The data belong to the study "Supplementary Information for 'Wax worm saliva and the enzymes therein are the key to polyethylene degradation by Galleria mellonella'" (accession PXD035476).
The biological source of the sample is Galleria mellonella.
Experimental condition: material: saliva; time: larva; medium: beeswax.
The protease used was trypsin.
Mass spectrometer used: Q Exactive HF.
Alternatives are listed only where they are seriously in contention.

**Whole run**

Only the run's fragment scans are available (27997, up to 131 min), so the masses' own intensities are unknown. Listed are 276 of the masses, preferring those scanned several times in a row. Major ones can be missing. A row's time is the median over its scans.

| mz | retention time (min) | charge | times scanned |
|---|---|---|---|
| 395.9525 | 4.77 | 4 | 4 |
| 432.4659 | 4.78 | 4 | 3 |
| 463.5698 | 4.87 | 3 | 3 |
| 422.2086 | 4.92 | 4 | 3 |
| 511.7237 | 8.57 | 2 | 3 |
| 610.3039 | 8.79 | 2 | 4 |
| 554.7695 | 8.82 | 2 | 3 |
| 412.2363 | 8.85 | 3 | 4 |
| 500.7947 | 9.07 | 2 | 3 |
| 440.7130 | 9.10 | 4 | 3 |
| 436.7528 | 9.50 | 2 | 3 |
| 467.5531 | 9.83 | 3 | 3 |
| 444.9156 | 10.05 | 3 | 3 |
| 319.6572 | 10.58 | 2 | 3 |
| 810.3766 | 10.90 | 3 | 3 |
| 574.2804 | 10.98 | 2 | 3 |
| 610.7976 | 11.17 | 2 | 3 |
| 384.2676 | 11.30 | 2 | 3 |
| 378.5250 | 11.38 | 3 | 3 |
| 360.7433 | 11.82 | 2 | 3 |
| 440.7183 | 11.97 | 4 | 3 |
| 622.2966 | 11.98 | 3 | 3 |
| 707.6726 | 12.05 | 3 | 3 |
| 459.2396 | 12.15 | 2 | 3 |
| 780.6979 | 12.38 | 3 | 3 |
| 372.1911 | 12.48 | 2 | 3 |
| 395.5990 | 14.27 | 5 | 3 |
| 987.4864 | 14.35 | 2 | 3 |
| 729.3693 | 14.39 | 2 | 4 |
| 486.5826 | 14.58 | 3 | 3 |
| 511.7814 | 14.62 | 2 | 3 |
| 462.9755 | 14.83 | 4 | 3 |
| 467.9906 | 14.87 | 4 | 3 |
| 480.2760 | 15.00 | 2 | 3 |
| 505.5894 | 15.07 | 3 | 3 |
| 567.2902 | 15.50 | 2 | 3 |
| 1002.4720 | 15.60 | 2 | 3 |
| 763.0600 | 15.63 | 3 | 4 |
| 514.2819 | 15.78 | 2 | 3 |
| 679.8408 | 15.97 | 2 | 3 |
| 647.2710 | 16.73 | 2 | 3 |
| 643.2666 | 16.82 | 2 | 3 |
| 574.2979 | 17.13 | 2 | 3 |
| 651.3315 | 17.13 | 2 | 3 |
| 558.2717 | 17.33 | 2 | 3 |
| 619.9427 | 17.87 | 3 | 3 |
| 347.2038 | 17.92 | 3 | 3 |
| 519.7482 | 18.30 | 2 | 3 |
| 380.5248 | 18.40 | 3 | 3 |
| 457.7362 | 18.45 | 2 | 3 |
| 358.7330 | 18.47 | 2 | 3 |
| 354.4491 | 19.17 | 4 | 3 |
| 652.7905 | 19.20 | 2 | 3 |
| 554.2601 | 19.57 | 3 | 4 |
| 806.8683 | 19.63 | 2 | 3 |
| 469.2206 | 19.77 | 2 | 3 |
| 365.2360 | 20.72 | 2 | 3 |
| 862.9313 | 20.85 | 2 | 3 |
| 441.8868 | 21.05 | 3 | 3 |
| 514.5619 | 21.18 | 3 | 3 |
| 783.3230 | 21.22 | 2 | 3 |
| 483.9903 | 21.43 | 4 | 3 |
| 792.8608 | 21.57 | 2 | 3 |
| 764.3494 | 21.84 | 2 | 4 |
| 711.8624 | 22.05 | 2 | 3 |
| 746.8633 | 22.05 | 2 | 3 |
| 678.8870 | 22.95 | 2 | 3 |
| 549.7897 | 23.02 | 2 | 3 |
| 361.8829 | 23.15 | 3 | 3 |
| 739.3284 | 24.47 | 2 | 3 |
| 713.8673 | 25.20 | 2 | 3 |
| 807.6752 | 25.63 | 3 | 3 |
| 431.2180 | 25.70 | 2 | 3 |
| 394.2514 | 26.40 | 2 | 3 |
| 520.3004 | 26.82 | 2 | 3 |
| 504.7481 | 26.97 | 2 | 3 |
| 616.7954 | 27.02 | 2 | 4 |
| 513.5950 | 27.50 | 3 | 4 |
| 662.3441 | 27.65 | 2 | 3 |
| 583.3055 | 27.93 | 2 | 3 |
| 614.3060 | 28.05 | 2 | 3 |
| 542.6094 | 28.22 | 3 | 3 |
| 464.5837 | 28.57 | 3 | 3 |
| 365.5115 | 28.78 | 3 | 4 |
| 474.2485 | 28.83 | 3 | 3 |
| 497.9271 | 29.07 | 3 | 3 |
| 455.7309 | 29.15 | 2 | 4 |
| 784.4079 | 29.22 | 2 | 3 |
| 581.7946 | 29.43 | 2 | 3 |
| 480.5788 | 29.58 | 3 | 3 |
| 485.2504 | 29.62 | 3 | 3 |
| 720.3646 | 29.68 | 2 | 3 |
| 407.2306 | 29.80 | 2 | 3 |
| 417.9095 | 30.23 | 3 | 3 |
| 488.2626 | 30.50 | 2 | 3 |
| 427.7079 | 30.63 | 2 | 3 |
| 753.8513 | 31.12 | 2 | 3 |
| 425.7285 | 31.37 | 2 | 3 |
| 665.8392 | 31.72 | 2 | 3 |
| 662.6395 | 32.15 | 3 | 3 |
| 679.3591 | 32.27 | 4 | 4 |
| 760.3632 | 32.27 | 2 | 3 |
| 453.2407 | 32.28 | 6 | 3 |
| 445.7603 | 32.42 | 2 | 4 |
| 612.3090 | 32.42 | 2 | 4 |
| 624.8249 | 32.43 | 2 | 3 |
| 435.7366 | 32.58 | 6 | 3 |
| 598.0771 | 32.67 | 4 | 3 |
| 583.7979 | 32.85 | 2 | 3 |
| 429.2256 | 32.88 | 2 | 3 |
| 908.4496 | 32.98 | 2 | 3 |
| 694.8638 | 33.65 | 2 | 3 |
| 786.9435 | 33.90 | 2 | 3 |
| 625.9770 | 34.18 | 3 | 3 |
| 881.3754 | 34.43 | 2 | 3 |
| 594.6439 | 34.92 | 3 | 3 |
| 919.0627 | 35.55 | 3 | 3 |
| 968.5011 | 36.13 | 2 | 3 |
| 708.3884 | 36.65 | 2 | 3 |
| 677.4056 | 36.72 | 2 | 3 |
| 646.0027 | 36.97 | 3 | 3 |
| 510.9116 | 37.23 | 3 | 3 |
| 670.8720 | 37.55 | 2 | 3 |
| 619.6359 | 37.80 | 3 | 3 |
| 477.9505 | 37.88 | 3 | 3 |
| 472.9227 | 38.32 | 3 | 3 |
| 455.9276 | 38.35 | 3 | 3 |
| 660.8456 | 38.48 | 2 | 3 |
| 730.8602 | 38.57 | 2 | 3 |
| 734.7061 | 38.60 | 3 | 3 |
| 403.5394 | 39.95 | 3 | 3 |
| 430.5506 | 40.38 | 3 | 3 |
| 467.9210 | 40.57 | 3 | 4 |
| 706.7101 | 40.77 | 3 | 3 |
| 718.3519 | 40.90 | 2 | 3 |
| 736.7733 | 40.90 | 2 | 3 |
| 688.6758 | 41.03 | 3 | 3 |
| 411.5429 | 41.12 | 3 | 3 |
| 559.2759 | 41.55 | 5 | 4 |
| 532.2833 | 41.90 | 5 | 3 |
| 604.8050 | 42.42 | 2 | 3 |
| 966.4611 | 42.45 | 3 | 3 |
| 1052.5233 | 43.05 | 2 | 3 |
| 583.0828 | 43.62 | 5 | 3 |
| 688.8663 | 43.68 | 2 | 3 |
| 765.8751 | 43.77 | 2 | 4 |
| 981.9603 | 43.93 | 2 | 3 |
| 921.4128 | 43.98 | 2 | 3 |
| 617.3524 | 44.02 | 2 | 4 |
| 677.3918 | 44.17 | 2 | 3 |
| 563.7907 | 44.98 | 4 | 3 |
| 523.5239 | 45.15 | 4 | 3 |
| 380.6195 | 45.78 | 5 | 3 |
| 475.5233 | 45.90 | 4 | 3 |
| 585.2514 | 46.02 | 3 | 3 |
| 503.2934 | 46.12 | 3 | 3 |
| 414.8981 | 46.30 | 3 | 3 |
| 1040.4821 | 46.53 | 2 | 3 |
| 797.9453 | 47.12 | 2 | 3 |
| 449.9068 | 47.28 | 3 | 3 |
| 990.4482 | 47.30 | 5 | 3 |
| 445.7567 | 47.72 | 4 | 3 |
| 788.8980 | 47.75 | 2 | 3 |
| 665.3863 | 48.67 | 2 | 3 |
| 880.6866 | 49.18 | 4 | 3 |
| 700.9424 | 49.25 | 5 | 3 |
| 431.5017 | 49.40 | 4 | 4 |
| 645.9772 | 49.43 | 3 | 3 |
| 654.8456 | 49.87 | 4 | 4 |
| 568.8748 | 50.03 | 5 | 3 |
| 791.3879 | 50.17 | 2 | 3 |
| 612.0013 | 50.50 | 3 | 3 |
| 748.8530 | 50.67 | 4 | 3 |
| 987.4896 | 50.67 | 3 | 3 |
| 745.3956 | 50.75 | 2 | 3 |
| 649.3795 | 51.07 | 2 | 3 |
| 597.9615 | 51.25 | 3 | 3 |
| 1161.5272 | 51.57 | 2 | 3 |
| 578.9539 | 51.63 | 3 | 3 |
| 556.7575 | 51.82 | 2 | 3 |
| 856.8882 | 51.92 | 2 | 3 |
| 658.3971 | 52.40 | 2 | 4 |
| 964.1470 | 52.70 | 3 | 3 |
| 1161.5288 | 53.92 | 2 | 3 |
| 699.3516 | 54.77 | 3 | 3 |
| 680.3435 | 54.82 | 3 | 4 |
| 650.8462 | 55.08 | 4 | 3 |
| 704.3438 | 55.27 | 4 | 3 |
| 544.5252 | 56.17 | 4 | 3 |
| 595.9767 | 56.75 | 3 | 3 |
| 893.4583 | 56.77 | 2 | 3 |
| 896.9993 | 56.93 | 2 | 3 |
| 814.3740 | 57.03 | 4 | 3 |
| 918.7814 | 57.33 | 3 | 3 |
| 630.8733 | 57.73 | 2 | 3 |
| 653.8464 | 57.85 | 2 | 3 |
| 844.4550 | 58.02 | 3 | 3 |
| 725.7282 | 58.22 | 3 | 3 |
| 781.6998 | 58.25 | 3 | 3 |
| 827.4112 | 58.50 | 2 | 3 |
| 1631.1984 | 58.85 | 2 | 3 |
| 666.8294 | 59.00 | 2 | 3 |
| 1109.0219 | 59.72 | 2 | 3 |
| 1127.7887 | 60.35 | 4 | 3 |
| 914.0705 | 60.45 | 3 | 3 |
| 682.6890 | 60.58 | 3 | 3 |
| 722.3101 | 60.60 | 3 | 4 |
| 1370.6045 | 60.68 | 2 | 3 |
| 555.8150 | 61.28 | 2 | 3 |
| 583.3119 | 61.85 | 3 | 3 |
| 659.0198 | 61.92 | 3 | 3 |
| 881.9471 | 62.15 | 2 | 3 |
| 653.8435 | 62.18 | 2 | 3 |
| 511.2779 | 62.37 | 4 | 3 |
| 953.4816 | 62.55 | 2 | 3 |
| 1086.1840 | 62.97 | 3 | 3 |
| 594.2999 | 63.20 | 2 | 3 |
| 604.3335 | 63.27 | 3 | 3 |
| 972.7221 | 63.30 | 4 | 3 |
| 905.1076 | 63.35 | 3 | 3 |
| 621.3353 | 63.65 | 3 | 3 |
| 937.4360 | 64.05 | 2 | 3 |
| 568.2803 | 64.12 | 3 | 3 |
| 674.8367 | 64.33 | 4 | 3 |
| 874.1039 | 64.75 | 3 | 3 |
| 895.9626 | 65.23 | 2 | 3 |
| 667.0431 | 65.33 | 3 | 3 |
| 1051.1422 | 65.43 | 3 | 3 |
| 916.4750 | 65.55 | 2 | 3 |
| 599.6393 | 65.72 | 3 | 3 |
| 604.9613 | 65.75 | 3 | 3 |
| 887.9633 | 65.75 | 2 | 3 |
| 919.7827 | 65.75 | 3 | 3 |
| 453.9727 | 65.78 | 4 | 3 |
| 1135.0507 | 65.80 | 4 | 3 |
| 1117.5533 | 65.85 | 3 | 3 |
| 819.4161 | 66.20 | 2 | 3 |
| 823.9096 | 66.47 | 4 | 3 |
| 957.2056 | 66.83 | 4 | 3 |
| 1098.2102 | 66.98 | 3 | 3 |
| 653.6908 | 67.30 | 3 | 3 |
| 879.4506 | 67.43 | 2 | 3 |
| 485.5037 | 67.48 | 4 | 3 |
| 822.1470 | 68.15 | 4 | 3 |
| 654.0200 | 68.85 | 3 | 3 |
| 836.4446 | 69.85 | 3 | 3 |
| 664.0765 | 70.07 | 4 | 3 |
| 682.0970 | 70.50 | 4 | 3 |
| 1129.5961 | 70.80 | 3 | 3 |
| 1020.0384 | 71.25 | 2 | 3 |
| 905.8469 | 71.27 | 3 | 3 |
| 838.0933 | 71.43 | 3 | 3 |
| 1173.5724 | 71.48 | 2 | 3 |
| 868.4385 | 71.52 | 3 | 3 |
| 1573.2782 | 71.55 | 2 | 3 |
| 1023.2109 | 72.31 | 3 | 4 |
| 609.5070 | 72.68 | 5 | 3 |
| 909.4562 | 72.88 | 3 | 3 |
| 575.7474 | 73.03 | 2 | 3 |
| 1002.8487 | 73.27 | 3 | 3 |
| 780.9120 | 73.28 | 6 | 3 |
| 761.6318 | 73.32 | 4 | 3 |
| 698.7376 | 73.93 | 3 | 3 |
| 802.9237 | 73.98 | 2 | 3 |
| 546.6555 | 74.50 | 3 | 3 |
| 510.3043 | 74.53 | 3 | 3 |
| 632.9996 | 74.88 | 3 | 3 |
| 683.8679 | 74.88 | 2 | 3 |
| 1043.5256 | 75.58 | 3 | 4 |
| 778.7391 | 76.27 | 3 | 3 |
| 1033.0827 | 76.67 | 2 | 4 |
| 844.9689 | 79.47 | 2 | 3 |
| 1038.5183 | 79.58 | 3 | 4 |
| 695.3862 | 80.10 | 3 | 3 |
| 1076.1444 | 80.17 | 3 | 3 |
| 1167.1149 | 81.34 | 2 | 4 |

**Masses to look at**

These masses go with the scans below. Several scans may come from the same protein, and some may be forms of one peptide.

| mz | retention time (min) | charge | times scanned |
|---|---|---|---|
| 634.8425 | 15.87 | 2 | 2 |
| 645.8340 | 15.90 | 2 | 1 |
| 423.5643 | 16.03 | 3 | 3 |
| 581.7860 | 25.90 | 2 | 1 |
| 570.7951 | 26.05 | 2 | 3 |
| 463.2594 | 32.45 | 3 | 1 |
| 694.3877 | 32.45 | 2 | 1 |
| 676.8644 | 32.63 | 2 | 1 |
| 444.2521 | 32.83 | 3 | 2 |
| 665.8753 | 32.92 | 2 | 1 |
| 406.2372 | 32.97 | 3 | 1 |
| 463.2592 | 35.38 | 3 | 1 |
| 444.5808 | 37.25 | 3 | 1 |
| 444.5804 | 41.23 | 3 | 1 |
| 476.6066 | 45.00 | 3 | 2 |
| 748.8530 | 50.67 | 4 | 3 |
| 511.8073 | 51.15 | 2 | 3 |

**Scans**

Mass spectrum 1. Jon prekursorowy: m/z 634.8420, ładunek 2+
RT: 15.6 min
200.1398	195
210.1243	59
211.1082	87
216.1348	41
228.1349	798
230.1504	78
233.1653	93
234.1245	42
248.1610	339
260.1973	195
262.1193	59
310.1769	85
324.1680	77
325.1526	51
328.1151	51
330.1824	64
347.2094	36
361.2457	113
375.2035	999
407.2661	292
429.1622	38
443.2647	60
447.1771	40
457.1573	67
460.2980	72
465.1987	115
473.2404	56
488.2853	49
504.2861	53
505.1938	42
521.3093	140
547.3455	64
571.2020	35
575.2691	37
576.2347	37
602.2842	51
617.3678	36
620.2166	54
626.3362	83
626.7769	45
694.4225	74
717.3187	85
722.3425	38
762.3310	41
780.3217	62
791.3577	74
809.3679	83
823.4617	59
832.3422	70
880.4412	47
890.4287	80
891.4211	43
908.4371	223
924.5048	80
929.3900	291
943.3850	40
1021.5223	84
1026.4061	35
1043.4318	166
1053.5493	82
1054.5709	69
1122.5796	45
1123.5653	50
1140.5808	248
Potential peptides:
1. KSETEFSVITK (0.99)
Assignments: 216.1348 [b2], 230.1504 [y2-H2O], 248.1610 [y2], 361.2457 [y3], 465.1987 [int TEFS], 547.3455 [y5], 575.2691 [b5], 722.3425 [b6], 791.3577 [b7-H2O], 809.3679 [b7], 823.4617 [y7], 880.4412 [a8], 890.4287 [b8-H2O], 908.4371 [b8], 924.5048 [y8], 1021.5223 [b9], 1053.5493 [y9], 1122.5796 [b10], 1140.5808 [y10]
Apparently also in the isolation window: QVNPDDEYYK (2+), giving 228.1349 [b2], 310.1769 [y2], 473.2404 [y3], 602.2842 [y4], 832.3422 [y6], 929.3900 [y7], 1043.4318 [y8]

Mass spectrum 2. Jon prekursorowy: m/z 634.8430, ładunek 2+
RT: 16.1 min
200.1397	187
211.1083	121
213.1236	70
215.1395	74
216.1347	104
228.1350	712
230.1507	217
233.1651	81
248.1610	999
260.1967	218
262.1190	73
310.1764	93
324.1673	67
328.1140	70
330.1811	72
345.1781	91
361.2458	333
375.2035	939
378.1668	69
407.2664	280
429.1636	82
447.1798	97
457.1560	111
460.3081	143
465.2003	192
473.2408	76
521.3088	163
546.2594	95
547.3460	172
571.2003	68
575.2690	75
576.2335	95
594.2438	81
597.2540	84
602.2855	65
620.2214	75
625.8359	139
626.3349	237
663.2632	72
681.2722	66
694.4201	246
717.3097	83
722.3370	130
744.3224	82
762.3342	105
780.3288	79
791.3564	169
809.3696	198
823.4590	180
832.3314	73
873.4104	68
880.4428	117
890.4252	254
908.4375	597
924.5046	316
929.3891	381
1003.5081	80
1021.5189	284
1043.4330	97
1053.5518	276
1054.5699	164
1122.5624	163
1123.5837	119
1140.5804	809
The same precursor as scan 1. Recurring here: scan 1's b10, y2, y3, y5, y7, y8, y9 and y10.
Potential peptides:
1. KSETEFSVITK (0.99)
Assignments: 215.1395 [int IT], 216.1347 [b2], 230.1507 [y2-H2O], 248.1610 [y2], 345.1781 [b3], 361.2458 [y3], 378.1668 [int TEF], 465.2003 [int TEFS], 547.3460 [y5], 575.2690 [b5], 625.8359 [precursor-H2O++], 694.4201 [y6], 722.3370 [b6], 791.3564 [b7-H2O], 809.3696 [b7], 823.4590 [y7], 880.4428 [a8], 890.4252 [b8-H2O], 908.4375 [b8], 924.5046 [y8], 1003.5081 [b9-H2O], 1021.5189 [b9], 1053.5518 [y9], 1122.5624 [b10], 1140.5804 [y10]

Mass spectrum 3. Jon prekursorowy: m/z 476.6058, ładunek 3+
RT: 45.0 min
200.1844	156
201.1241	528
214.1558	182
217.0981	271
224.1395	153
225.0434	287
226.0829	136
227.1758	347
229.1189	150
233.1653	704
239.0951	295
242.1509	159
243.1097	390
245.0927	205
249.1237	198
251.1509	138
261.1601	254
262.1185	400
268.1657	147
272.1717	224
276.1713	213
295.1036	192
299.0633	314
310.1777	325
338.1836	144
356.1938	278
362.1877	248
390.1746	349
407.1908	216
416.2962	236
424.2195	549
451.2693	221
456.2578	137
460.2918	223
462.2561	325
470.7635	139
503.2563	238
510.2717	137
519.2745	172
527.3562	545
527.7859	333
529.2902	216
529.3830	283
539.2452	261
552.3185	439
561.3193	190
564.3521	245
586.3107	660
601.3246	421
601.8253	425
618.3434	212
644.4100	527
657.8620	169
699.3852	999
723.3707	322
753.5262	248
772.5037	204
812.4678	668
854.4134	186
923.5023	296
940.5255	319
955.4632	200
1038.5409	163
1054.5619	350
Potential peptides:
1. ILFNQLFKNYK (0.99)
Assignments: 227.1758 [b2], 310.1777 [y2], 356.1938 [int NQL], 390.1746 [int FNQ], 407.1908 [y3-NH3], 424.2195 [y3], 462.2561 [y7-NH3++], 470.7635 [y7++], 519.2745 [y8-NH3++], 527.7859 [y8++], 552.3185 [y4], 601.3246 [y9++], 601.8253 [y9++ M+1], 657.8620 [y10++], 699.3852 [y5], 812.4678 [y6], 923.5023 [y7-NH3], 940.5255 [y7], 1054.5619 [y8]
Apparently also in the isolation window: QLGEEINSDFKDILKR (4+), giving 242.1509 [b2], 416.2962 [y3], 529.3830 [y4], 644.4100 [y5], 772.5037 [y6]

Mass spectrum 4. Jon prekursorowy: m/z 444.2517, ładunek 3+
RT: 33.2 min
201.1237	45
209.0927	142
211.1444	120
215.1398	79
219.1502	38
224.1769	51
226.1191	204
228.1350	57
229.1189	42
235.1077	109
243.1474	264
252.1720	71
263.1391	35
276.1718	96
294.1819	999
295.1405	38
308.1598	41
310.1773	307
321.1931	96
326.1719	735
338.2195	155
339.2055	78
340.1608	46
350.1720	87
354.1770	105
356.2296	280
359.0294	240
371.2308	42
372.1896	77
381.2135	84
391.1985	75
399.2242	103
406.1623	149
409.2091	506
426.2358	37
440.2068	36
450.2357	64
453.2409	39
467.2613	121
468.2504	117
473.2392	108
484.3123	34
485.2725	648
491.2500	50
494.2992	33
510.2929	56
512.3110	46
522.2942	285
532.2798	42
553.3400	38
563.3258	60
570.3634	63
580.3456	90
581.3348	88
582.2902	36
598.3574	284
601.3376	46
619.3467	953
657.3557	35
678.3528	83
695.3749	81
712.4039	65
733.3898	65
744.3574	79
Potential peptides:
1. NKIEINPIDFK (0.99)
Assignments: 201.1237 [int ID-CO], 211.1444 [int PI], 226.1191 [b2-NH3], 228.1350 [int IN], 229.1189 [int ID], 243.1474 [b2], 276.1718 [y2-H2O], 294.1819 [y2], 310.1773 [y5++], 326.1719 [int PID], 338.2195 [b3-H2O], 339.2055 [b3-NH3], 356.2296 [b3], 371.2308 [int KIE], 391.1985 [y3-H2O], 409.2091 [y3], 467.2613 [b4-H2O], 468.2504 [b4-NH3], 473.2392 [int PIDF], 484.3123 [int KIEI], 485.2725 [b4], 522.2942 [y4], 570.3634 [a5], 580.3456 [b5-H2O], 581.3348 [b5-NH3], 598.3574 [b5], 601.3376 [y5-H2O], 619.3467 [y5], 695.3749 [b6-NH3], 712.4039 [b6], 733.3898 [y6]

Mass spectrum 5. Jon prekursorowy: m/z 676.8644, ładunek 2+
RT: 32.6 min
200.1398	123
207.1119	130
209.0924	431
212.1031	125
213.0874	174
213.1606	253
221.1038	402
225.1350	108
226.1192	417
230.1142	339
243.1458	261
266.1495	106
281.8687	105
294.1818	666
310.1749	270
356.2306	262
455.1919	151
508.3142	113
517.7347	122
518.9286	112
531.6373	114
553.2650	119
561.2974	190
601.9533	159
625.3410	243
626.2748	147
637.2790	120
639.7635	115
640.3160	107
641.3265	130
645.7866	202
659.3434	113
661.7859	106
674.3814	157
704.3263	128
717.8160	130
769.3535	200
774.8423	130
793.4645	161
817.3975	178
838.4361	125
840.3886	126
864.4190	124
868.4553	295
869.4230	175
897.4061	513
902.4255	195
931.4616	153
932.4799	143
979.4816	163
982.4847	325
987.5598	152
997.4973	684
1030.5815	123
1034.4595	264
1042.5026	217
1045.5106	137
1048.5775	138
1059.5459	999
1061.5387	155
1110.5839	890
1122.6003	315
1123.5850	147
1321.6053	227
Relative to scan 4, this peptide measures about 21.98 Da heavier. The peaks in common include scan 4's b2, b3 and y2. Shifted by that mass: that scan's y5 to 641.3265.
Potential peptides:
1. NKIEINPIDFK with a sodium ion in place of a proton (+21.982 Da) (unlocalised) (0.90)
Assignments: 225.1350 [b2-H2O], 226.1192 [b2-NH3], 243.1458 [b2], 294.1818 [y2], 356.2306 [b3], 641.3265 [y5], 868.4553 [y7], 979.4816 [y8-H2O], 997.4973 [y8], 1059.5459 [b9], 1110.5839 [y9]

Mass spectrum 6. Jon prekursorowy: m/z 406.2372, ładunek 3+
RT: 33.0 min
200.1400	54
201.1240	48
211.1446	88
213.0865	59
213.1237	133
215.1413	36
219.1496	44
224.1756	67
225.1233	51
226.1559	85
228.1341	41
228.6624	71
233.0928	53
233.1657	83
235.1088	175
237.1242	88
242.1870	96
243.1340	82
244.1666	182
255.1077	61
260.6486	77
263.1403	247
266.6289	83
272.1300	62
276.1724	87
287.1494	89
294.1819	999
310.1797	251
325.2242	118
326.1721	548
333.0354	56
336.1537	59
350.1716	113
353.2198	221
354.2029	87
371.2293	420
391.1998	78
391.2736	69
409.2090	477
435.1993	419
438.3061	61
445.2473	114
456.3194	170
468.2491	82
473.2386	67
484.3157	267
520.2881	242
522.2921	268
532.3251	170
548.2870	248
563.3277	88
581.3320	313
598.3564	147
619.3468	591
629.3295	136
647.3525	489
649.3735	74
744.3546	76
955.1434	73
Against scan 4, the neutral mass is about 114.04 Da lighter. The peaks in common include scan 4's y2, y3, y4, y5 and y5++. Moved by the same mass: that scan's b3 to 242.1870 (b2 here), b4 to 371.2293 (b3 here), b5 to 484.3157 (b4 here), b6 to 598.3564 (b5 here).
Potential peptides:
1. KIEINPIDFK (0.99)
Assignments: 200.1400 [int IN-CO], 211.1446 [int PI], 215.1413 [int IE-CO], 224.1756 [b2-H2O], 225.1233 [int IE-H2O], 228.1341 [int IN], 242.1870 [b2], 243.1340 [int IE], 276.1724 [y2-H2O], 294.1819 [y2], 310.1797 [y5++], 326.1721 [int PID], 353.2198 [b3-H2O], 354.2029 [b3-NH3], 371.2293 [b3], 391.1998 [y3-H2O], 409.2090 [y3], 456.3194 [a4], 473.2386 [int PIDF], 484.3157 [b4], 522.2921 [y4], 581.3320 [b5-NH3], 598.3564 [b5], 619.3468 [y5]

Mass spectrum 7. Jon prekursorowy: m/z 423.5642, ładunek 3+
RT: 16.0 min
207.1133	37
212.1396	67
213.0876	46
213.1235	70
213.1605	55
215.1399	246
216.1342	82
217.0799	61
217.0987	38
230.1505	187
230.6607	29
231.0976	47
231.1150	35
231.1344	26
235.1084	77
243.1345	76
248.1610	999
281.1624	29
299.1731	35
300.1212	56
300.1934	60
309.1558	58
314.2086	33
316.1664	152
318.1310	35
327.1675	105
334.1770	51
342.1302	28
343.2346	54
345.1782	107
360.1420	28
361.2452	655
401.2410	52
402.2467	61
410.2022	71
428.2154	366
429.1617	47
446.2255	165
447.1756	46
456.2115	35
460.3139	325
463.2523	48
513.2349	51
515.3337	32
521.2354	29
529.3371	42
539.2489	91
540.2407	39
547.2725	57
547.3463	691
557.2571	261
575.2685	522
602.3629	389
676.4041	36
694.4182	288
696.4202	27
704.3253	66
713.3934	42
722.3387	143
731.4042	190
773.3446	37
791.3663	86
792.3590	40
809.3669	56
Same neutral mass as scan 2, at another charge and at about the same time. The peaks in common include scan 2's b3, b5, b6, b7, y2, y3, y5 and y6.
Potential peptides:
1. KSETEFSVITK (0.99)
Assignments: 207.1133 [int FS-CO], 213.0876 [int ET-H2O], 213.1605 [int VI], 215.1399 [int IT], 216.1342 [b2], 217.0987 [int FS-H2O], 230.1505 [y2-H2O], 230.6607 [y4++], 231.0976 [int ET], 231.1344 [y2-NH3], 235.1084 [int FS], 248.1610 [y2], 300.1212 [int SET-H2O], 300.1934 [int SVI], 314.2086 [int VIT], 316.1664 [int FSV-H2O], 318.1310 [int SET], 327.1675 [b3-H2O], 334.1770 [int FSV], 342.1302 [int ETE-H2O], 343.2346 [y3-H2O], 345.1782 [b3], 360.1420 [int ETE], 361.2452 [y3], 401.2410 [int SVIT], 428.2154 [b4-H2O], 446.2255 [b4], 447.1756 [int SETE], 460.3139 [y4], 529.3371 [y5-H2O], 547.2725 [a5], 547.3463 [y5], 557.2571 [b5-H2O], 575.2685 [b5], 676.4041 [y6-H2O], 694.4182 [y6], 704.3253 [b6-H2O], 722.3387 [b6], 791.3663 [b7-H2O], 809.3669 [b7]
Apparently also in the isolation window: IESLINR (2+), giving 243.1345 [b2], 402.2467 [y3], 515.3337 [y4], 602.3629 [y5], 731.4042 [y6]

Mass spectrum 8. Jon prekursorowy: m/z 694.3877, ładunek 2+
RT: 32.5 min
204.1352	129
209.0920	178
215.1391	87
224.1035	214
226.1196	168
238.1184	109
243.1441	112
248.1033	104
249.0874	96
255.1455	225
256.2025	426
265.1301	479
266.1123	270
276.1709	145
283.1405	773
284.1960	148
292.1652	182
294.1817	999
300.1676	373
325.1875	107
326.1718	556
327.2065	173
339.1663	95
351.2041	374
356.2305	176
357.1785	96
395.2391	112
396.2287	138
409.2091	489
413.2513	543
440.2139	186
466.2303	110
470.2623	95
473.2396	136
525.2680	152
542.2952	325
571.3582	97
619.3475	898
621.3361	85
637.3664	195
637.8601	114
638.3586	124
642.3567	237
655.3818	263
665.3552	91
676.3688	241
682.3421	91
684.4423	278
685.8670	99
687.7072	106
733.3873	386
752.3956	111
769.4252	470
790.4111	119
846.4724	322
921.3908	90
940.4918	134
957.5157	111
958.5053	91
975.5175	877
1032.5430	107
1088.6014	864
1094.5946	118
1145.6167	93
Compared with scan 4, this peptide measures about 57.03 Da heavier. Recurring here: that scan's y2, y3, y5 and y6. Moved by the same mass: that scan's b2 to 300.1676, b3 to 413.2513, b4 to 542.2952, b5 to 655.3818, b6 to 769.4252.
Potential peptides:
1. NK(+57.02)IEINPIDFK (0.55)
2. (+57.02)-NKIEINPIDFK (0.20)
Localization is not certain.
Assignments for the leading candidate: 276.1709 [y2-H2O], 283.1405 [b2-NH3], 294.1817 [y2], 300.1676 [b2], 325.1875 [int INP], 326.1718 [int PID], 339.1663 [int EIN-H2O], 357.1785 [int EIN], 395.2391 [b3-H2O], 396.2287 [b3-NH3], 409.2091 [y3], 413.2513 [b3], 440.2139 [int NPID], 470.2623 [int IEIN], 473.2396 [int PIDF], 525.2680 [b4-NH3], 542.2952 [b4], 619.3475 [y5], 621.3361 [b10++], 637.3664 [y10++], 638.3586 [b5-NH3], 655.3818 [b5], 685.8670 [precursor-NH3++], 733.3873 [y6], 752.3956 [b6-NH3], 769.4252 [b6], 846.4724 [y7], 957.5157 [y8-H2O], 975.5175 [y8], 1088.6014 [y9], 1094.5946 [b9]

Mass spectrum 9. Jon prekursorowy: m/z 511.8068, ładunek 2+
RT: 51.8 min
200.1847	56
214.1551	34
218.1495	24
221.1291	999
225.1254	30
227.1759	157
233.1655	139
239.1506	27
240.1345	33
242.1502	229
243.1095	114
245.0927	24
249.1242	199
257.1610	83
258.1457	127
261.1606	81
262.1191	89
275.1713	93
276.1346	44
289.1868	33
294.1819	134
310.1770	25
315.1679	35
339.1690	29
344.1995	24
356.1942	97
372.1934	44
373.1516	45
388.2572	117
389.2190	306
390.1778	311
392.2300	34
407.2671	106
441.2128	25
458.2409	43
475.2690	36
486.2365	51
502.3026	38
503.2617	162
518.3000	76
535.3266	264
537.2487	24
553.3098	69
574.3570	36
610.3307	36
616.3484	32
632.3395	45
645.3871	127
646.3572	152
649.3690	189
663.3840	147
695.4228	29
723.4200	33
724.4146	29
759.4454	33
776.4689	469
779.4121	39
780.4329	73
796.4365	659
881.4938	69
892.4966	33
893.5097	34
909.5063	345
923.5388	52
Against scan 3, this peptide measures about 405.20 Da lighter. Recurring here: scan 3's b2. Shifted by that mass: scan 3's y5 to 294.1819 (y2 here), y6 to 407.2671 (y3 here), y7 to 535.3266 (y4 here), y8 to 649.3690 (y5 here).
Potential peptides:
1. ILFNQLFK (0.99)
Assignments: 227.1759 [b2], 294.1819 [y2], 356.1942 [int NQL], 389.2190 [int QLF], 390.1778 [int FNQ], 407.2671 [y3], 503.2617 [int LFNQ], 518.3000 [y4-NH3], 535.3266 [y4], 616.3484 [b5], 632.3395 [y5-NH3], 649.3690 [y5], 779.4121 [y6-NH3], 796.4365 [y6], 892.4966 [y7-NH3]

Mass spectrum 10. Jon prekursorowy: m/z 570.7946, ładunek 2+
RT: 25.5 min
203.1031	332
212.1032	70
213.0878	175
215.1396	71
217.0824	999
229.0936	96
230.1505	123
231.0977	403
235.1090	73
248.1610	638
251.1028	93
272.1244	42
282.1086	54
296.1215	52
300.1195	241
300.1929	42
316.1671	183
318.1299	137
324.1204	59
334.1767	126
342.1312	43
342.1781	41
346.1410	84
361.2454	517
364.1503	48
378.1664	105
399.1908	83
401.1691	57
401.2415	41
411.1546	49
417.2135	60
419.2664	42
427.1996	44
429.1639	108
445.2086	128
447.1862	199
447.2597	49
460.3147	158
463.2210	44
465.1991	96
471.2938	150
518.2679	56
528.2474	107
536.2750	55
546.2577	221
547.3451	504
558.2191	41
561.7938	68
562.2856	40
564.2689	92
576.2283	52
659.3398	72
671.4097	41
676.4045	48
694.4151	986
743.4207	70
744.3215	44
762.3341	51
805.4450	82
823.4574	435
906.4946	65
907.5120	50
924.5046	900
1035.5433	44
Compared with scan 1, this peptide measures about 128.09 Da lighter. The peaks in common include that scan's y2, y3, y5, y7 and y8.
Potential peptides:
1. SETEFSVITK (0.99)
Assignments: 203.1031 [int ET-CO], 213.0878 [int ET-H2O], 215.1396 [int IT], 217.0824 [b2], 230.1505 [y2-H2O], 231.0977 [int ET], 235.1090 [int FS], 248.1610 [y2], 300.1195 [b3-H2O], 300.1929 [int SVI], 316.1671 [int FSV-H2O], 318.1299 [b3], 334.1767 [int FSV], 346.1410 [int EFS-H2O], 361.2454 [y3], 364.1503 [int EFS], 378.1664 [int TEF], 401.2415 [int SVIT], 429.1639 [b4-H2O], 447.2597 [int FSVI], 460.3147 [y4], 463.2210 [int EFSV], 465.1991 [int TEFS], 518.2679 [y9-H2O++], 547.3451 [y5], 561.7938 [precursor-H2O++], 562.2856 [precursor-NH3++], 576.2283 [b5-H2O], 676.4045 [y6-H2O], 694.4151 [y6], 762.3341 [b7-H2O], 805.4450 [y7-H2O], 823.4574 [y7], 906.4946 [y8-H2O], 924.5046 [y8], 1035.5433 [y9-H2O]

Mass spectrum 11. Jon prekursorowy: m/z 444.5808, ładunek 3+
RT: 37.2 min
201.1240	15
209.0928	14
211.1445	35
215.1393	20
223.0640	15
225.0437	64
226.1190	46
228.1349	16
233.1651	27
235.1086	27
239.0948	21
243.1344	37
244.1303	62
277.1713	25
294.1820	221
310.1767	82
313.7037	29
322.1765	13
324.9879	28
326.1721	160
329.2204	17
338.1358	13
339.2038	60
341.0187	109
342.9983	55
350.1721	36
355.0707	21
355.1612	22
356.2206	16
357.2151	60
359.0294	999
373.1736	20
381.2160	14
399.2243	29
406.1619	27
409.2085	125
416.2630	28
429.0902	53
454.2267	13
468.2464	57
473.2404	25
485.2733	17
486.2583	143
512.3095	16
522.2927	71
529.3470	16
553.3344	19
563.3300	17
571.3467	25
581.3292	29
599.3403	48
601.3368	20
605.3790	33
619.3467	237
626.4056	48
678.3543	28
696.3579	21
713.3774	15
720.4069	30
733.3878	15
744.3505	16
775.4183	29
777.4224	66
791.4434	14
Against scan 4, the neutral mass is about 0.99 Da heavier. Shared peaks include scan 4's y2, y3, y4, y5, y5++ and y6. Shifted by that mass: scan 4's b2 to 244.1303, b3 to 357.2151, b4 to 486.2583, b5 to 599.3403, b6 to 713.3774.
Potential peptides:
1. N(+0.98)KIEINPIDFK (0.99)
Assignments: 226.1190 [b2-H2O], 244.1303 [b2], 294.1820 [y2], 310.1767 [y5++], 326.1721 [int PID], 329.2204 [a3], 339.2038 [b3-H2O], 356.2206 [int IEI], 357.2151 [b3], 409.2085 [y3], 468.2464 [b4-H2O], 473.2404 [int PIDF], 486.2583 [b4], 522.2927 [y4], 571.3467 [a5], 581.3292 [b5-H2O], 599.3403 [b5], 601.3368 [y5-H2O], 619.3467 [y5], 696.3579 [b6-NH3], 713.3774 [b6], 733.3878 [y6]

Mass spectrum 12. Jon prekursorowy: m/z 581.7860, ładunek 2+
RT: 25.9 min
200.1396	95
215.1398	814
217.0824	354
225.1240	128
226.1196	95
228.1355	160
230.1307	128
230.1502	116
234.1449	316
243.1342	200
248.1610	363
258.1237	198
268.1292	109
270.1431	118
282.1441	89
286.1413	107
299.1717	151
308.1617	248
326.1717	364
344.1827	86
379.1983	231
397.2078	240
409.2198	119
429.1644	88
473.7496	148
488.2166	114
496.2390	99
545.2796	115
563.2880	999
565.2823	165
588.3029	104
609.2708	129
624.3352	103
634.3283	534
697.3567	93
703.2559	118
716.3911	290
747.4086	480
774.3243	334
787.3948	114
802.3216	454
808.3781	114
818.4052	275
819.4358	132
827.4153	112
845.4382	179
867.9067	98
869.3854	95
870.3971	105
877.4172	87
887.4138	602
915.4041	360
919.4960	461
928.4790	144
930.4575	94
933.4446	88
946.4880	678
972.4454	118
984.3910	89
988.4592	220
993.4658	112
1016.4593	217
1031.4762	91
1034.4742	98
Relative to scan 10, the neutral mass is about 21.98 Da heavier. The peaks in common include that scan's b2 and y2. Shifted by that mass: scan 10's y7 to 845.4382, y8 to 946.4880.
Potential peptides:
1. SETEFSVITK and a sodium ion in place of a proton (+21.982 Da), position not fixed by the fragments (0.90)
Assignments: 217.0824 [b2], 230.1502 [y2-H2O], 248.1610 [y2], 473.7496 [y8++], 703.2559 [b6], 774.3243 [a7], 802.3216 [b7], 845.4382 [y7], 887.4138 [a8], 915.4041 [b8], 928.4790 [y8-H2O], 946.4880 [y8], 988.4592 [a9], 1016.4593 [b9]

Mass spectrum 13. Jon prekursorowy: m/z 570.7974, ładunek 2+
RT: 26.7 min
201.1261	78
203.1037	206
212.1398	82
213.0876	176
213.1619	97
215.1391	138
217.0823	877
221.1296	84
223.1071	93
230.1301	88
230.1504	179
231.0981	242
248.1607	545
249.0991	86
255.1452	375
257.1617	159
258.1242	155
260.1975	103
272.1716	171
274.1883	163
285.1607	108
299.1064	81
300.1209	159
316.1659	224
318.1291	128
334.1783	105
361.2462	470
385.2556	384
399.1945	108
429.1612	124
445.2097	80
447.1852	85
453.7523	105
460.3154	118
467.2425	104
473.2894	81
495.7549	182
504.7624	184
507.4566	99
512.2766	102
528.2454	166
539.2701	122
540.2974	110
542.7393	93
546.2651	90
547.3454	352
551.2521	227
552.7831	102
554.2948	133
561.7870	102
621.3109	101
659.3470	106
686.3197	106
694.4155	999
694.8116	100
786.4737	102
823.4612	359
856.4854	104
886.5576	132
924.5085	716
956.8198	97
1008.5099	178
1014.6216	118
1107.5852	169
Same precursor as scan 10. Shared peaks include that scan's b3, y2, y3, y4, y5, y6, y7 and y8.
Potential peptides:
1. SETEFSVITK (0.99)
Assignments: 203.1037 [int ET-CO], 213.0876 [int ET-H2O], 213.1619 [int VI], 215.1391 [int IT], 217.0823 [b2], 230.1504 [y2-H2O], 231.0981 [int ET], 248.1607 [y2], 300.1209 [b3-H2O], 316.1659 [int FSV-H2O], 318.1291 [b3], 334.1783 [int FSV], 361.2462 [y3], 429.1612 [b4-H2O], 453.7523 [y8-H2O++], 460.3154 [y4], 547.3454 [y5], 561.7870 [precursor-H2O++], 694.4155 [y6], 823.4612 [y7], 924.5085 [y8]

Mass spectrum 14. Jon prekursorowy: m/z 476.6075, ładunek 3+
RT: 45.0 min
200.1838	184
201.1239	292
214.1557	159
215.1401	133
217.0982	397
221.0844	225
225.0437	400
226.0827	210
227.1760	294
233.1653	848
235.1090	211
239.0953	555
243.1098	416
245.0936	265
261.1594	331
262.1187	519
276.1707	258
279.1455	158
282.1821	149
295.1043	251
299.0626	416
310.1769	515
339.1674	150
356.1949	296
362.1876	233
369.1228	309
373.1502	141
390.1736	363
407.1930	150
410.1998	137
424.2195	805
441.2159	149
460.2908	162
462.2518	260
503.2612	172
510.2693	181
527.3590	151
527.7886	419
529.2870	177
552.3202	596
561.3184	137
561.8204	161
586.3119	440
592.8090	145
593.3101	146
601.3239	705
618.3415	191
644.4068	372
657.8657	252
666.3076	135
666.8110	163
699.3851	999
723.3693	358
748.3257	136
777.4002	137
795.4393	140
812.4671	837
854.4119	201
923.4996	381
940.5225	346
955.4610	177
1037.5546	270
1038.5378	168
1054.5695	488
Same precursor as scan 3 and at about the same time. Shared peaks include scan 3's y4, y5, y6, y7, y8, y8++, y9++ and y10++.
Potential peptides:
1. ILFNQLFKNYK (0.99)
Assignments: 227.1760 [b2], 310.1769 [y2], 356.1949 [int NQL], 407.1930 [y3-NH3], 424.2195 [y3], 462.2518 [y7-NH3++], 503.2612 [int LFNQ], 527.7886 [y8++], 552.3202 [y4], 592.8090 [y9-NH3++], 593.3101 [y9-NH3++ M+1], 601.3239 [y9++], 657.8657 [y10++], 699.3851 [y5], 795.4393 [y6-NH3], 812.4671 [y6], 923.4996 [y7-NH3], 940.5225 [y7], 1054.5695 [y8]

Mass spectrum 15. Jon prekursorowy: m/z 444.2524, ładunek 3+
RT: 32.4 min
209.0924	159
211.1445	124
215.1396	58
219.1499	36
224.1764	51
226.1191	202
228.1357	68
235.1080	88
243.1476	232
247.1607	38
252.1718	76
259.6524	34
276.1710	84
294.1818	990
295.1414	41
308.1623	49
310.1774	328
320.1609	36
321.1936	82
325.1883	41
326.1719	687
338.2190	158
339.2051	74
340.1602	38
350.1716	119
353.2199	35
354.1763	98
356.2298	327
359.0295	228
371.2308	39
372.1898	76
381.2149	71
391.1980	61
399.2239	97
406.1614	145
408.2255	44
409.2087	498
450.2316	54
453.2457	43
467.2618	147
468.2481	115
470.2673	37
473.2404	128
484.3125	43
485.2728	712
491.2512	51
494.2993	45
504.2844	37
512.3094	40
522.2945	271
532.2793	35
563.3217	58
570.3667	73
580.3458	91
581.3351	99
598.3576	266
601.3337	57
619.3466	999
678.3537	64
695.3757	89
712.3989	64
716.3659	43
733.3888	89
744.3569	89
Same precursor as scan 4. Recurring here: that scan's b5, b6, y2, y3, y4, y5, y5++ and y6.
Potential peptides:
1. NKIEINPIDFK (0.99)
Assignments: 211.1445 [int PI], 226.1191 [b2-NH3], 228.1357 [int IN], 243.1476 [b2], 276.1710 [y2-H2O], 294.1818 [y2], 310.1774 [y5++], 325.1883 [int INP], 326.1719 [int PID], 338.2190 [b3-H2O], 339.2051 [b3-NH3], 353.2199 [int KIE-H2O], 356.2298 [b3], 371.2308 [int KIE], 391.1980 [y3-H2O], 409.2087 [y3], 467.2618 [b4-H2O], 468.2481 [b4-NH3], 473.2404 [int PIDF], 484.3125 [int KIEI], 485.2728 [b4], 504.2844 [y4-H2O], 522.2945 [y4], 580.3458 [b5-H2O], 581.3351 [b5-NH3], 598.3576 [b5], 601.3337 [y5-H2O], 619.3466 [y5], 695.3757 [b6-NH3], 712.3989 [b6], 716.3659 [y6-NH3], 733.3888 [y6]

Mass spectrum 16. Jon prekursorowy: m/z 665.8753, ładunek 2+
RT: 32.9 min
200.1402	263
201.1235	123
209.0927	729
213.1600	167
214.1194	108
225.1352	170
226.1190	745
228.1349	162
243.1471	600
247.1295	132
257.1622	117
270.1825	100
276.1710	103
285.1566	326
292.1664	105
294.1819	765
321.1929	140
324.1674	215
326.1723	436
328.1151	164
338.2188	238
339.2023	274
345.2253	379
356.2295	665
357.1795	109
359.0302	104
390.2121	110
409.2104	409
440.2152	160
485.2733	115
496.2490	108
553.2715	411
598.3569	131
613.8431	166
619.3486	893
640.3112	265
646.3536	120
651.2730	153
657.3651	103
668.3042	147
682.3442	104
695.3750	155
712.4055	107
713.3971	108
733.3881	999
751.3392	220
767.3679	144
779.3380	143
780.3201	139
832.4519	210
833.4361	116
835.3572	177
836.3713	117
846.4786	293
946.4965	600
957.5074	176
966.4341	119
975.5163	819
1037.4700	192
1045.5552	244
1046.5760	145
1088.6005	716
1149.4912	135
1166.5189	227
Same neutral mass as scan 15, at another charge and at about the same time. Shared peaks include that scan's b3, b4, b5, b6, y2, y3, y5 and y6.
Potential peptides:
1. NKIEINPIDFK (0.99)
Assignments: 200.1402 [int IN-CO], 225.1352 [b2-H2O], 226.1190 [b2-NH3], 228.1349 [int IN], 243.1471 [b2], 276.1710 [y2-H2O], 294.1819 [y2], 326.1723 [int PID], 338.2188 [b3-H2O], 339.2023 [b3-NH3], 356.2295 [b3], 357.1795 [int EIN], 409.2104 [y3], 440.2152 [int NPID], 485.2733 [b4], 598.3569 [b5], 619.3486 [y5], 657.3651 [precursor-NH3++], 695.3750 [b6-NH3], 712.4055 [b6], 733.3881 [y6], 846.4786 [y7], 957.5074 [y8-H2O], 975.5163 [y8], 1088.6005 [y9]

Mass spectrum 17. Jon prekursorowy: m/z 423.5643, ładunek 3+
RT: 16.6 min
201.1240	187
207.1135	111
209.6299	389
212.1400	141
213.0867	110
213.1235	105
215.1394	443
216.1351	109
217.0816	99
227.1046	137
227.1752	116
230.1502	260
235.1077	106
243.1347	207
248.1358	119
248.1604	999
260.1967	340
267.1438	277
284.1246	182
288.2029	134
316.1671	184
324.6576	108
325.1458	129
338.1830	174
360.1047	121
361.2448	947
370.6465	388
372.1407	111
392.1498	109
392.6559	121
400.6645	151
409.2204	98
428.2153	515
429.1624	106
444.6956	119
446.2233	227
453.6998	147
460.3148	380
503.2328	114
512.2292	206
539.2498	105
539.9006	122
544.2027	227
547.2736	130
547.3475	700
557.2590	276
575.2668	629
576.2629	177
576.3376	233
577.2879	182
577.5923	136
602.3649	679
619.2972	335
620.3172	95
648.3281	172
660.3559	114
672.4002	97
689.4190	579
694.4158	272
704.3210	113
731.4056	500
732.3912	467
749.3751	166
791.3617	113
Same precursor as scan 7. The peaks in common include scan 7's b2, b4, b5, y2, y3, y4, y5 and y6.
Potential peptides:
1. KSETEFSVITK (0.99)
Assignments: 216.1351 [b2], 230.1502 [y2-H2O], 248.1604 [y2], 361.2448 [y3], 428.2153 [b4-H2O], 446.2233 [b4], 460.3148 [y4], 547.2736 [a5], 547.3475 [y5], 557.2590 [b5-H2O], 575.2668 [b5], 694.4158 [y6], 704.3210 [b6-H2O], 791.3617 [b7-H2O]

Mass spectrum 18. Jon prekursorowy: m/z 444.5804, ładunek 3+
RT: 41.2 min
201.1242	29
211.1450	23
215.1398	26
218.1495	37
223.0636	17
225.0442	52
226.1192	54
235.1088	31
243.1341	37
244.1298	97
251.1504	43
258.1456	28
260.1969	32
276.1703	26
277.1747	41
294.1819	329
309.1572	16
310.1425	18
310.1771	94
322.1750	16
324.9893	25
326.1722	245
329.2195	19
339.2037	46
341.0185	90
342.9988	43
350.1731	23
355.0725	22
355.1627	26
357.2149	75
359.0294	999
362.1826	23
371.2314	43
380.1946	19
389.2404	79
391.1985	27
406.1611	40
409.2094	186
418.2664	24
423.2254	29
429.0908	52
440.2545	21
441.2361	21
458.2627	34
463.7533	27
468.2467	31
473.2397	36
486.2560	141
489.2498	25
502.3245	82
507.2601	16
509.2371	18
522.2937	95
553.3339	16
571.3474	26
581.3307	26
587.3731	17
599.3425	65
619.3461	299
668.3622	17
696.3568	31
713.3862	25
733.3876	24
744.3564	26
The same precursor as scan 11, but 4 min later. Recurring here: scan 11's b5, b6, y2, y3, y4, y5, y5++ and y6.
Potential peptides:
1. N(+0.98)KIEINPIDFK (0.99)
Assignments: 226.1192 [b2-H2O], 244.1298 [b2], 276.1703 [y2-H2O], 294.1819 [y2], 310.1771 [y5++], 326.1722 [int PID], 329.2195 [a3], 339.2037 [b3-H2O], 357.2149 [b3], 371.2314 [int KIE], 391.1985 [y3-H2O], 409.2094 [y3], 458.2627 [a4], 468.2467 [b4-H2O], 473.2397 [int PIDF], 486.2560 [b4], 522.2937 [y4], 571.3474 [a5], 581.3307 [b5-H2O], 599.3425 [b5], 619.3461 [y5], 696.3568 [b6-NH3], 713.3862 [b6], 733.3876 [y6]

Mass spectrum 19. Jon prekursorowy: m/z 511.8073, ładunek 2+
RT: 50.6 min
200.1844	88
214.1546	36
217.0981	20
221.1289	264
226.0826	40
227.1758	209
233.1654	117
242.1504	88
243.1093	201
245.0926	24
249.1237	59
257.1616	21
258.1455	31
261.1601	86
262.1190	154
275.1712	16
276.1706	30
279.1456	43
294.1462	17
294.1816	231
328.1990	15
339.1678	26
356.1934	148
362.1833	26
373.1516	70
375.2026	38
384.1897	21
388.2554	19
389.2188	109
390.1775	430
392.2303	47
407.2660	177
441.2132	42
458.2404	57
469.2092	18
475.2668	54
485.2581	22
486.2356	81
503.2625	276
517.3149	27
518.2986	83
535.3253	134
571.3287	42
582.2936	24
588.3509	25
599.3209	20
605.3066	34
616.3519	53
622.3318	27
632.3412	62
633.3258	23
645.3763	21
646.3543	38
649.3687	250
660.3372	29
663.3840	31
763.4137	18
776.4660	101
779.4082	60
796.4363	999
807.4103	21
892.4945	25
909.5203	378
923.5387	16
Same precursor as scan 9. Recurring here: that scan's b2, b5, y2, y3, y4, y5 and y6.
Potential peptides:
1. ILFNQLFK (0.99)
Assignments: 214.1546 [int QL-CO], 227.1758 [b2], 233.1654 [int LF-CO], 242.1504 [int QL], 243.1093 [int NQ], 261.1601 [int LF], 262.1190 [int FN], 276.1706 [y2-H2O], 294.1816 [y2], 356.1934 [int NQL], 375.2026 [int LFN], 389.2188 [int QLF], 390.1775 [int FNQ], 407.2660 [y3], 503.2625 [int LFNQ], 517.3149 [y4-H2O], 518.2986 [y4-NH3], 535.3253 [y4], 588.3509 [a5], 599.3209 [b5-NH3], 616.3519 [b5], 632.3412 [y5-NH3], 649.3687 [y5], 779.4082 [y6-NH3], 796.4363 [y6], 892.4945 [y7-NH3], 909.5203 [y7]
Apparently also in the isolation window: TFLQFLQK (2+), giving 249.1237 [b2], 275.1712 [y2], 388.2554 [y3], 663.3840 [y5], 776.4660 [y6], 923.5387 [y7]

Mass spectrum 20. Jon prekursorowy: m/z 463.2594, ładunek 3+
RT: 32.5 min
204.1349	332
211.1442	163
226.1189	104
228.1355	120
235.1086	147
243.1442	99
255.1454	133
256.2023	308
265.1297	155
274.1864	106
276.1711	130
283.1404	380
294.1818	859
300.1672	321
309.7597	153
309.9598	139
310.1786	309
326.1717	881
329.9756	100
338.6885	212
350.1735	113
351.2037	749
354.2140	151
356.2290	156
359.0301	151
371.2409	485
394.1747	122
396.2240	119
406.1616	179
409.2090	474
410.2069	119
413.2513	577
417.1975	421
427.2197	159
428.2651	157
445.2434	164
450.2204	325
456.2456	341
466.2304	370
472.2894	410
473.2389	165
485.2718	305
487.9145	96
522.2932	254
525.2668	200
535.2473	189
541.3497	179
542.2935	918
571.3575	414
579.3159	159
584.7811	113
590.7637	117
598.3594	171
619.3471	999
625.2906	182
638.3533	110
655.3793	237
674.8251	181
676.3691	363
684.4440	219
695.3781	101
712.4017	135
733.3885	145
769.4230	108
Compared with scan 16, the neutral mass is about 57.02 Da heavier. Shared peaks include that scan's y2, y3, y5 and y6. Moved by the same mass: scan 16's b2 to 300.1672, b3 to 413.2513, b4 to 542.2935, b5 to 655.3793, b6 to 769.4230.
Potential peptides:
1. NK(+57.02)IEINPIDFK (0.55)
2. (+57.02)-NKIEINPIDFK (0.15)
Localization is not certain.
Assignments for the leading candidate: 276.1711 [y2-H2O], 283.1404 [b2-NH3], 294.1818 [y2], 300.1672 [b2], 310.1786 [y5++], 326.1717 [int PID], 396.2240 [b3-NH3], 409.2090 [y3], 413.2513 [b3], 473.2389 [int PIDF], 522.2932 [y4], 525.2668 [b4-NH3], 542.2935 [b4], 619.3471 [y5], 638.3533 [b5-NH3], 655.3793 [b5], 733.3885 [y6], 769.4230 [b6]

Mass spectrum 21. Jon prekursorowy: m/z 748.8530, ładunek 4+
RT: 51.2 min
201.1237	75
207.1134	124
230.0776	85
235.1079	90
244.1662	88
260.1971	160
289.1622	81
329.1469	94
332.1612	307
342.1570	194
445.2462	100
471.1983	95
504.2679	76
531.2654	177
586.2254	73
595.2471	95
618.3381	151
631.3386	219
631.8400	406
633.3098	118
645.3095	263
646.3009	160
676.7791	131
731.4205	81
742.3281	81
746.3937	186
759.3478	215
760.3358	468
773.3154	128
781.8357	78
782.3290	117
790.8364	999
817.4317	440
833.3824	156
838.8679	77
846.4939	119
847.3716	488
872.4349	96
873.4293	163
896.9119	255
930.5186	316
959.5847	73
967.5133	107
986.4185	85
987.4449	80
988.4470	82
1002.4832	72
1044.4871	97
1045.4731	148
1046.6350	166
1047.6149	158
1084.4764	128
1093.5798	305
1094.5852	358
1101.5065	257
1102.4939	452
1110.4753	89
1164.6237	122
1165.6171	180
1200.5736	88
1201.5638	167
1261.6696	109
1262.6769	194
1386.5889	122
Potential peptides:
1. GHFEN(+0.98)GETIHNDLDIVVGGDLNNNQNR (0.98)
Assignments: 230.0776 [int GGD], 289.1622 [y2], 329.1469 [int VGGD], 342.1570 [b3], 471.1983 [b4], 531.2654 [y4], 586.2254 [b5], 645.3095 [y5], 676.7791 [b12++], 742.3281 [y6-NH3], 759.3478 [y6], 781.8357 [b14-H2O++], 782.3290 [b14-NH3++], 790.8364 [b14++], 838.8679 [b15-NH3++], 847.3716 [b15++], 872.4349 [y7], 896.9119 [b16++], 986.4185 [b9], 1044.4871 [y9], 1084.4764 [y10-NH3], 1101.5065 [y10], 1200.5736 [y11]

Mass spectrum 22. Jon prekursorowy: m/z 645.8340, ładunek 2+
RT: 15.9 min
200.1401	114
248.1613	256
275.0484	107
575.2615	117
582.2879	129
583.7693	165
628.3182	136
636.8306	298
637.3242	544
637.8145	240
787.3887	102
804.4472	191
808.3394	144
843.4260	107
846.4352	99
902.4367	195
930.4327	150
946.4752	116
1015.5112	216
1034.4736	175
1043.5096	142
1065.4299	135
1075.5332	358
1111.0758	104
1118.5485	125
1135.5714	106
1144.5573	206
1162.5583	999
Relative to scan 2, this peptide measures about 21.98 Da heavier. Shared peaks include that scan's y2. Shifted by that mass: scan 2's b8 to 930.4327, b9 to 1043.5096, b10 to 1144.5573, y8 to 946.4752, y9 to 1075.5332.
Potential peptides:
1. KSETEFSVITK + a sodium ion in place of a proton (+21.982 Da) (site open) (0.90)
Assignments: 248.1613 [y2], 636.8306 [precursor-H2O++], 637.3242 [precursor-NH3++], 930.4327 [b8], 946.4752 [y8], 1015.5112 [a9], 1043.5096 [b9], 1075.5332 [y9], 1144.5573 [b10], 1162.5583 [y10]

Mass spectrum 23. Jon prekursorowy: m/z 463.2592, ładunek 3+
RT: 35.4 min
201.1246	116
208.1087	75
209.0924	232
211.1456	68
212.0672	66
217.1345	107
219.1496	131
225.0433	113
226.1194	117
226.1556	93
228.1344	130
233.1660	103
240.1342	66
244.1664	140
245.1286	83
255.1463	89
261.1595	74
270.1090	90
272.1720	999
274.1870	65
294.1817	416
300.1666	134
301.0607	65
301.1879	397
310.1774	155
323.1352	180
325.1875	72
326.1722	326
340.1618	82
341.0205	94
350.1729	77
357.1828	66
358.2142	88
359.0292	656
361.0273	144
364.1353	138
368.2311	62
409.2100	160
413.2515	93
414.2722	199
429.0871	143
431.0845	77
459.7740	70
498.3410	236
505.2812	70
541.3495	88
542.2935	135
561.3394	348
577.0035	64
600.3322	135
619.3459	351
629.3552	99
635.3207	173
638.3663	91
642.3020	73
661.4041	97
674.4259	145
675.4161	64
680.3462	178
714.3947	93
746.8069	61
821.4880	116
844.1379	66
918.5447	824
Potential peptides:
1. NK(+57.02)IEINPIDFK (0.45)
2. (+57.02)-NKIEINPIDFK (0.25)
Localization is not certain.
Assignments for the leading candidate: 272.1720 [a2], 294.1817 [y2], 300.1666 [b2], 310.1774 [y5++], 325.1875 [int INP], 326.1722 [int PID], 409.2100 [y3], 413.2515 [b3], 542.2935 [b4], 619.3459 [y5]

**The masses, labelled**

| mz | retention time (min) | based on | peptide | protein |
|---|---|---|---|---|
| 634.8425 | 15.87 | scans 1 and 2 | KSETEFSVITK | Apolipophorin isoform X1 (A0A6J1X726) |
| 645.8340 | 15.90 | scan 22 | KSETEFSVITK plus a sodium ion in place of a proton (+21.982 Da), site not determined | Apolipophorin isoform X1 (A0A6J1X726) |
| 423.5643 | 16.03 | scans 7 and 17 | KSETEFSVITK | Apolipophorin isoform X1 (A0A6J1X726) |
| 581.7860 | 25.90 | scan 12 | SETEFSVITK and a sodium ion in place of a proton (+21.982 Da), position not fixed by the fragments | Apolipophorin isoform X1 (A0A6J1X726) |
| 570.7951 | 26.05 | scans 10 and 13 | SETEFSVITK | Apolipophorin isoform X1 (A0A6J1X726) |
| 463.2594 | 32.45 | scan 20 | NK(+57.02)IEINPIDFK (uncertain) | Apolipophorin isoform X1 (A0A6J1X726), if the peptide is right |
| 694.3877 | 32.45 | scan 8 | NK(+57.02)IEINPIDFK (uncertain) | Apolipophorin isoform X1 (A0A6J1X726), if the peptide is right |
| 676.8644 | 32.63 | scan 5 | NKIEINPIDFK, carrying a sodium ion in place of a proton (+21.982 Da) at an undetermined site | Apolipophorin isoform X1 (A0A6J1X726) |
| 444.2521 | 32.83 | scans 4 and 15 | NKIEINPIDFK | Apolipophorin isoform X1 (A0A6J1X726) |
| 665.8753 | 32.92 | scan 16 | NKIEINPIDFK | Apolipophorin isoform X1 (A0A6J1X726) |
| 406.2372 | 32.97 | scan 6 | KIEINPIDFK | Apolipophorin isoform X1 (A0A6J1X726) |
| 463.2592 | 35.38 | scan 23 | NK(+57.02)IEINPIDFK (only a guess) | Apolipophorin isoform X1 (A0A6J1X726), if the peptide is right |
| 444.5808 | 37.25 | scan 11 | N(+0.98)KIEINPIDFK | Apolipophorin isoform X1 (A0A6J1X726) |
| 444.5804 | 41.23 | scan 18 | N(+0.98)KIEINPIDFK | Apolipophorin isoform X1 (A0A6J1X726) |
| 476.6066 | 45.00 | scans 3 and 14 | ILFNQLFKNYK | Apolipophorin isoform X1 (A0A6J1X726) |
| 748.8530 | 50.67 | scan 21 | GHFEN(+0.98)GETIHNDLDIVVGGDLNNNQNR | Apolipophorin isoform X1 (A0A6J1X726) |
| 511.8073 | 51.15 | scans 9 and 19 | ILFNQLFK | Apolipophorin isoform X1 (A0A6J1X726) |

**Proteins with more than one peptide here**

- Scans 1, 2, 3, 4, 5, 6, 7, 9, 10, 11, 12, 13, 14, 15, 16, 17, 18, 19, 21 and 22: 7 peptides of Apolipophorin isoform X1 (LOC113521068, A0A6J1X726). These scans cover residues 1203-1262 of its 3305 residues. Scans 8, 20 and 23 may belong here too.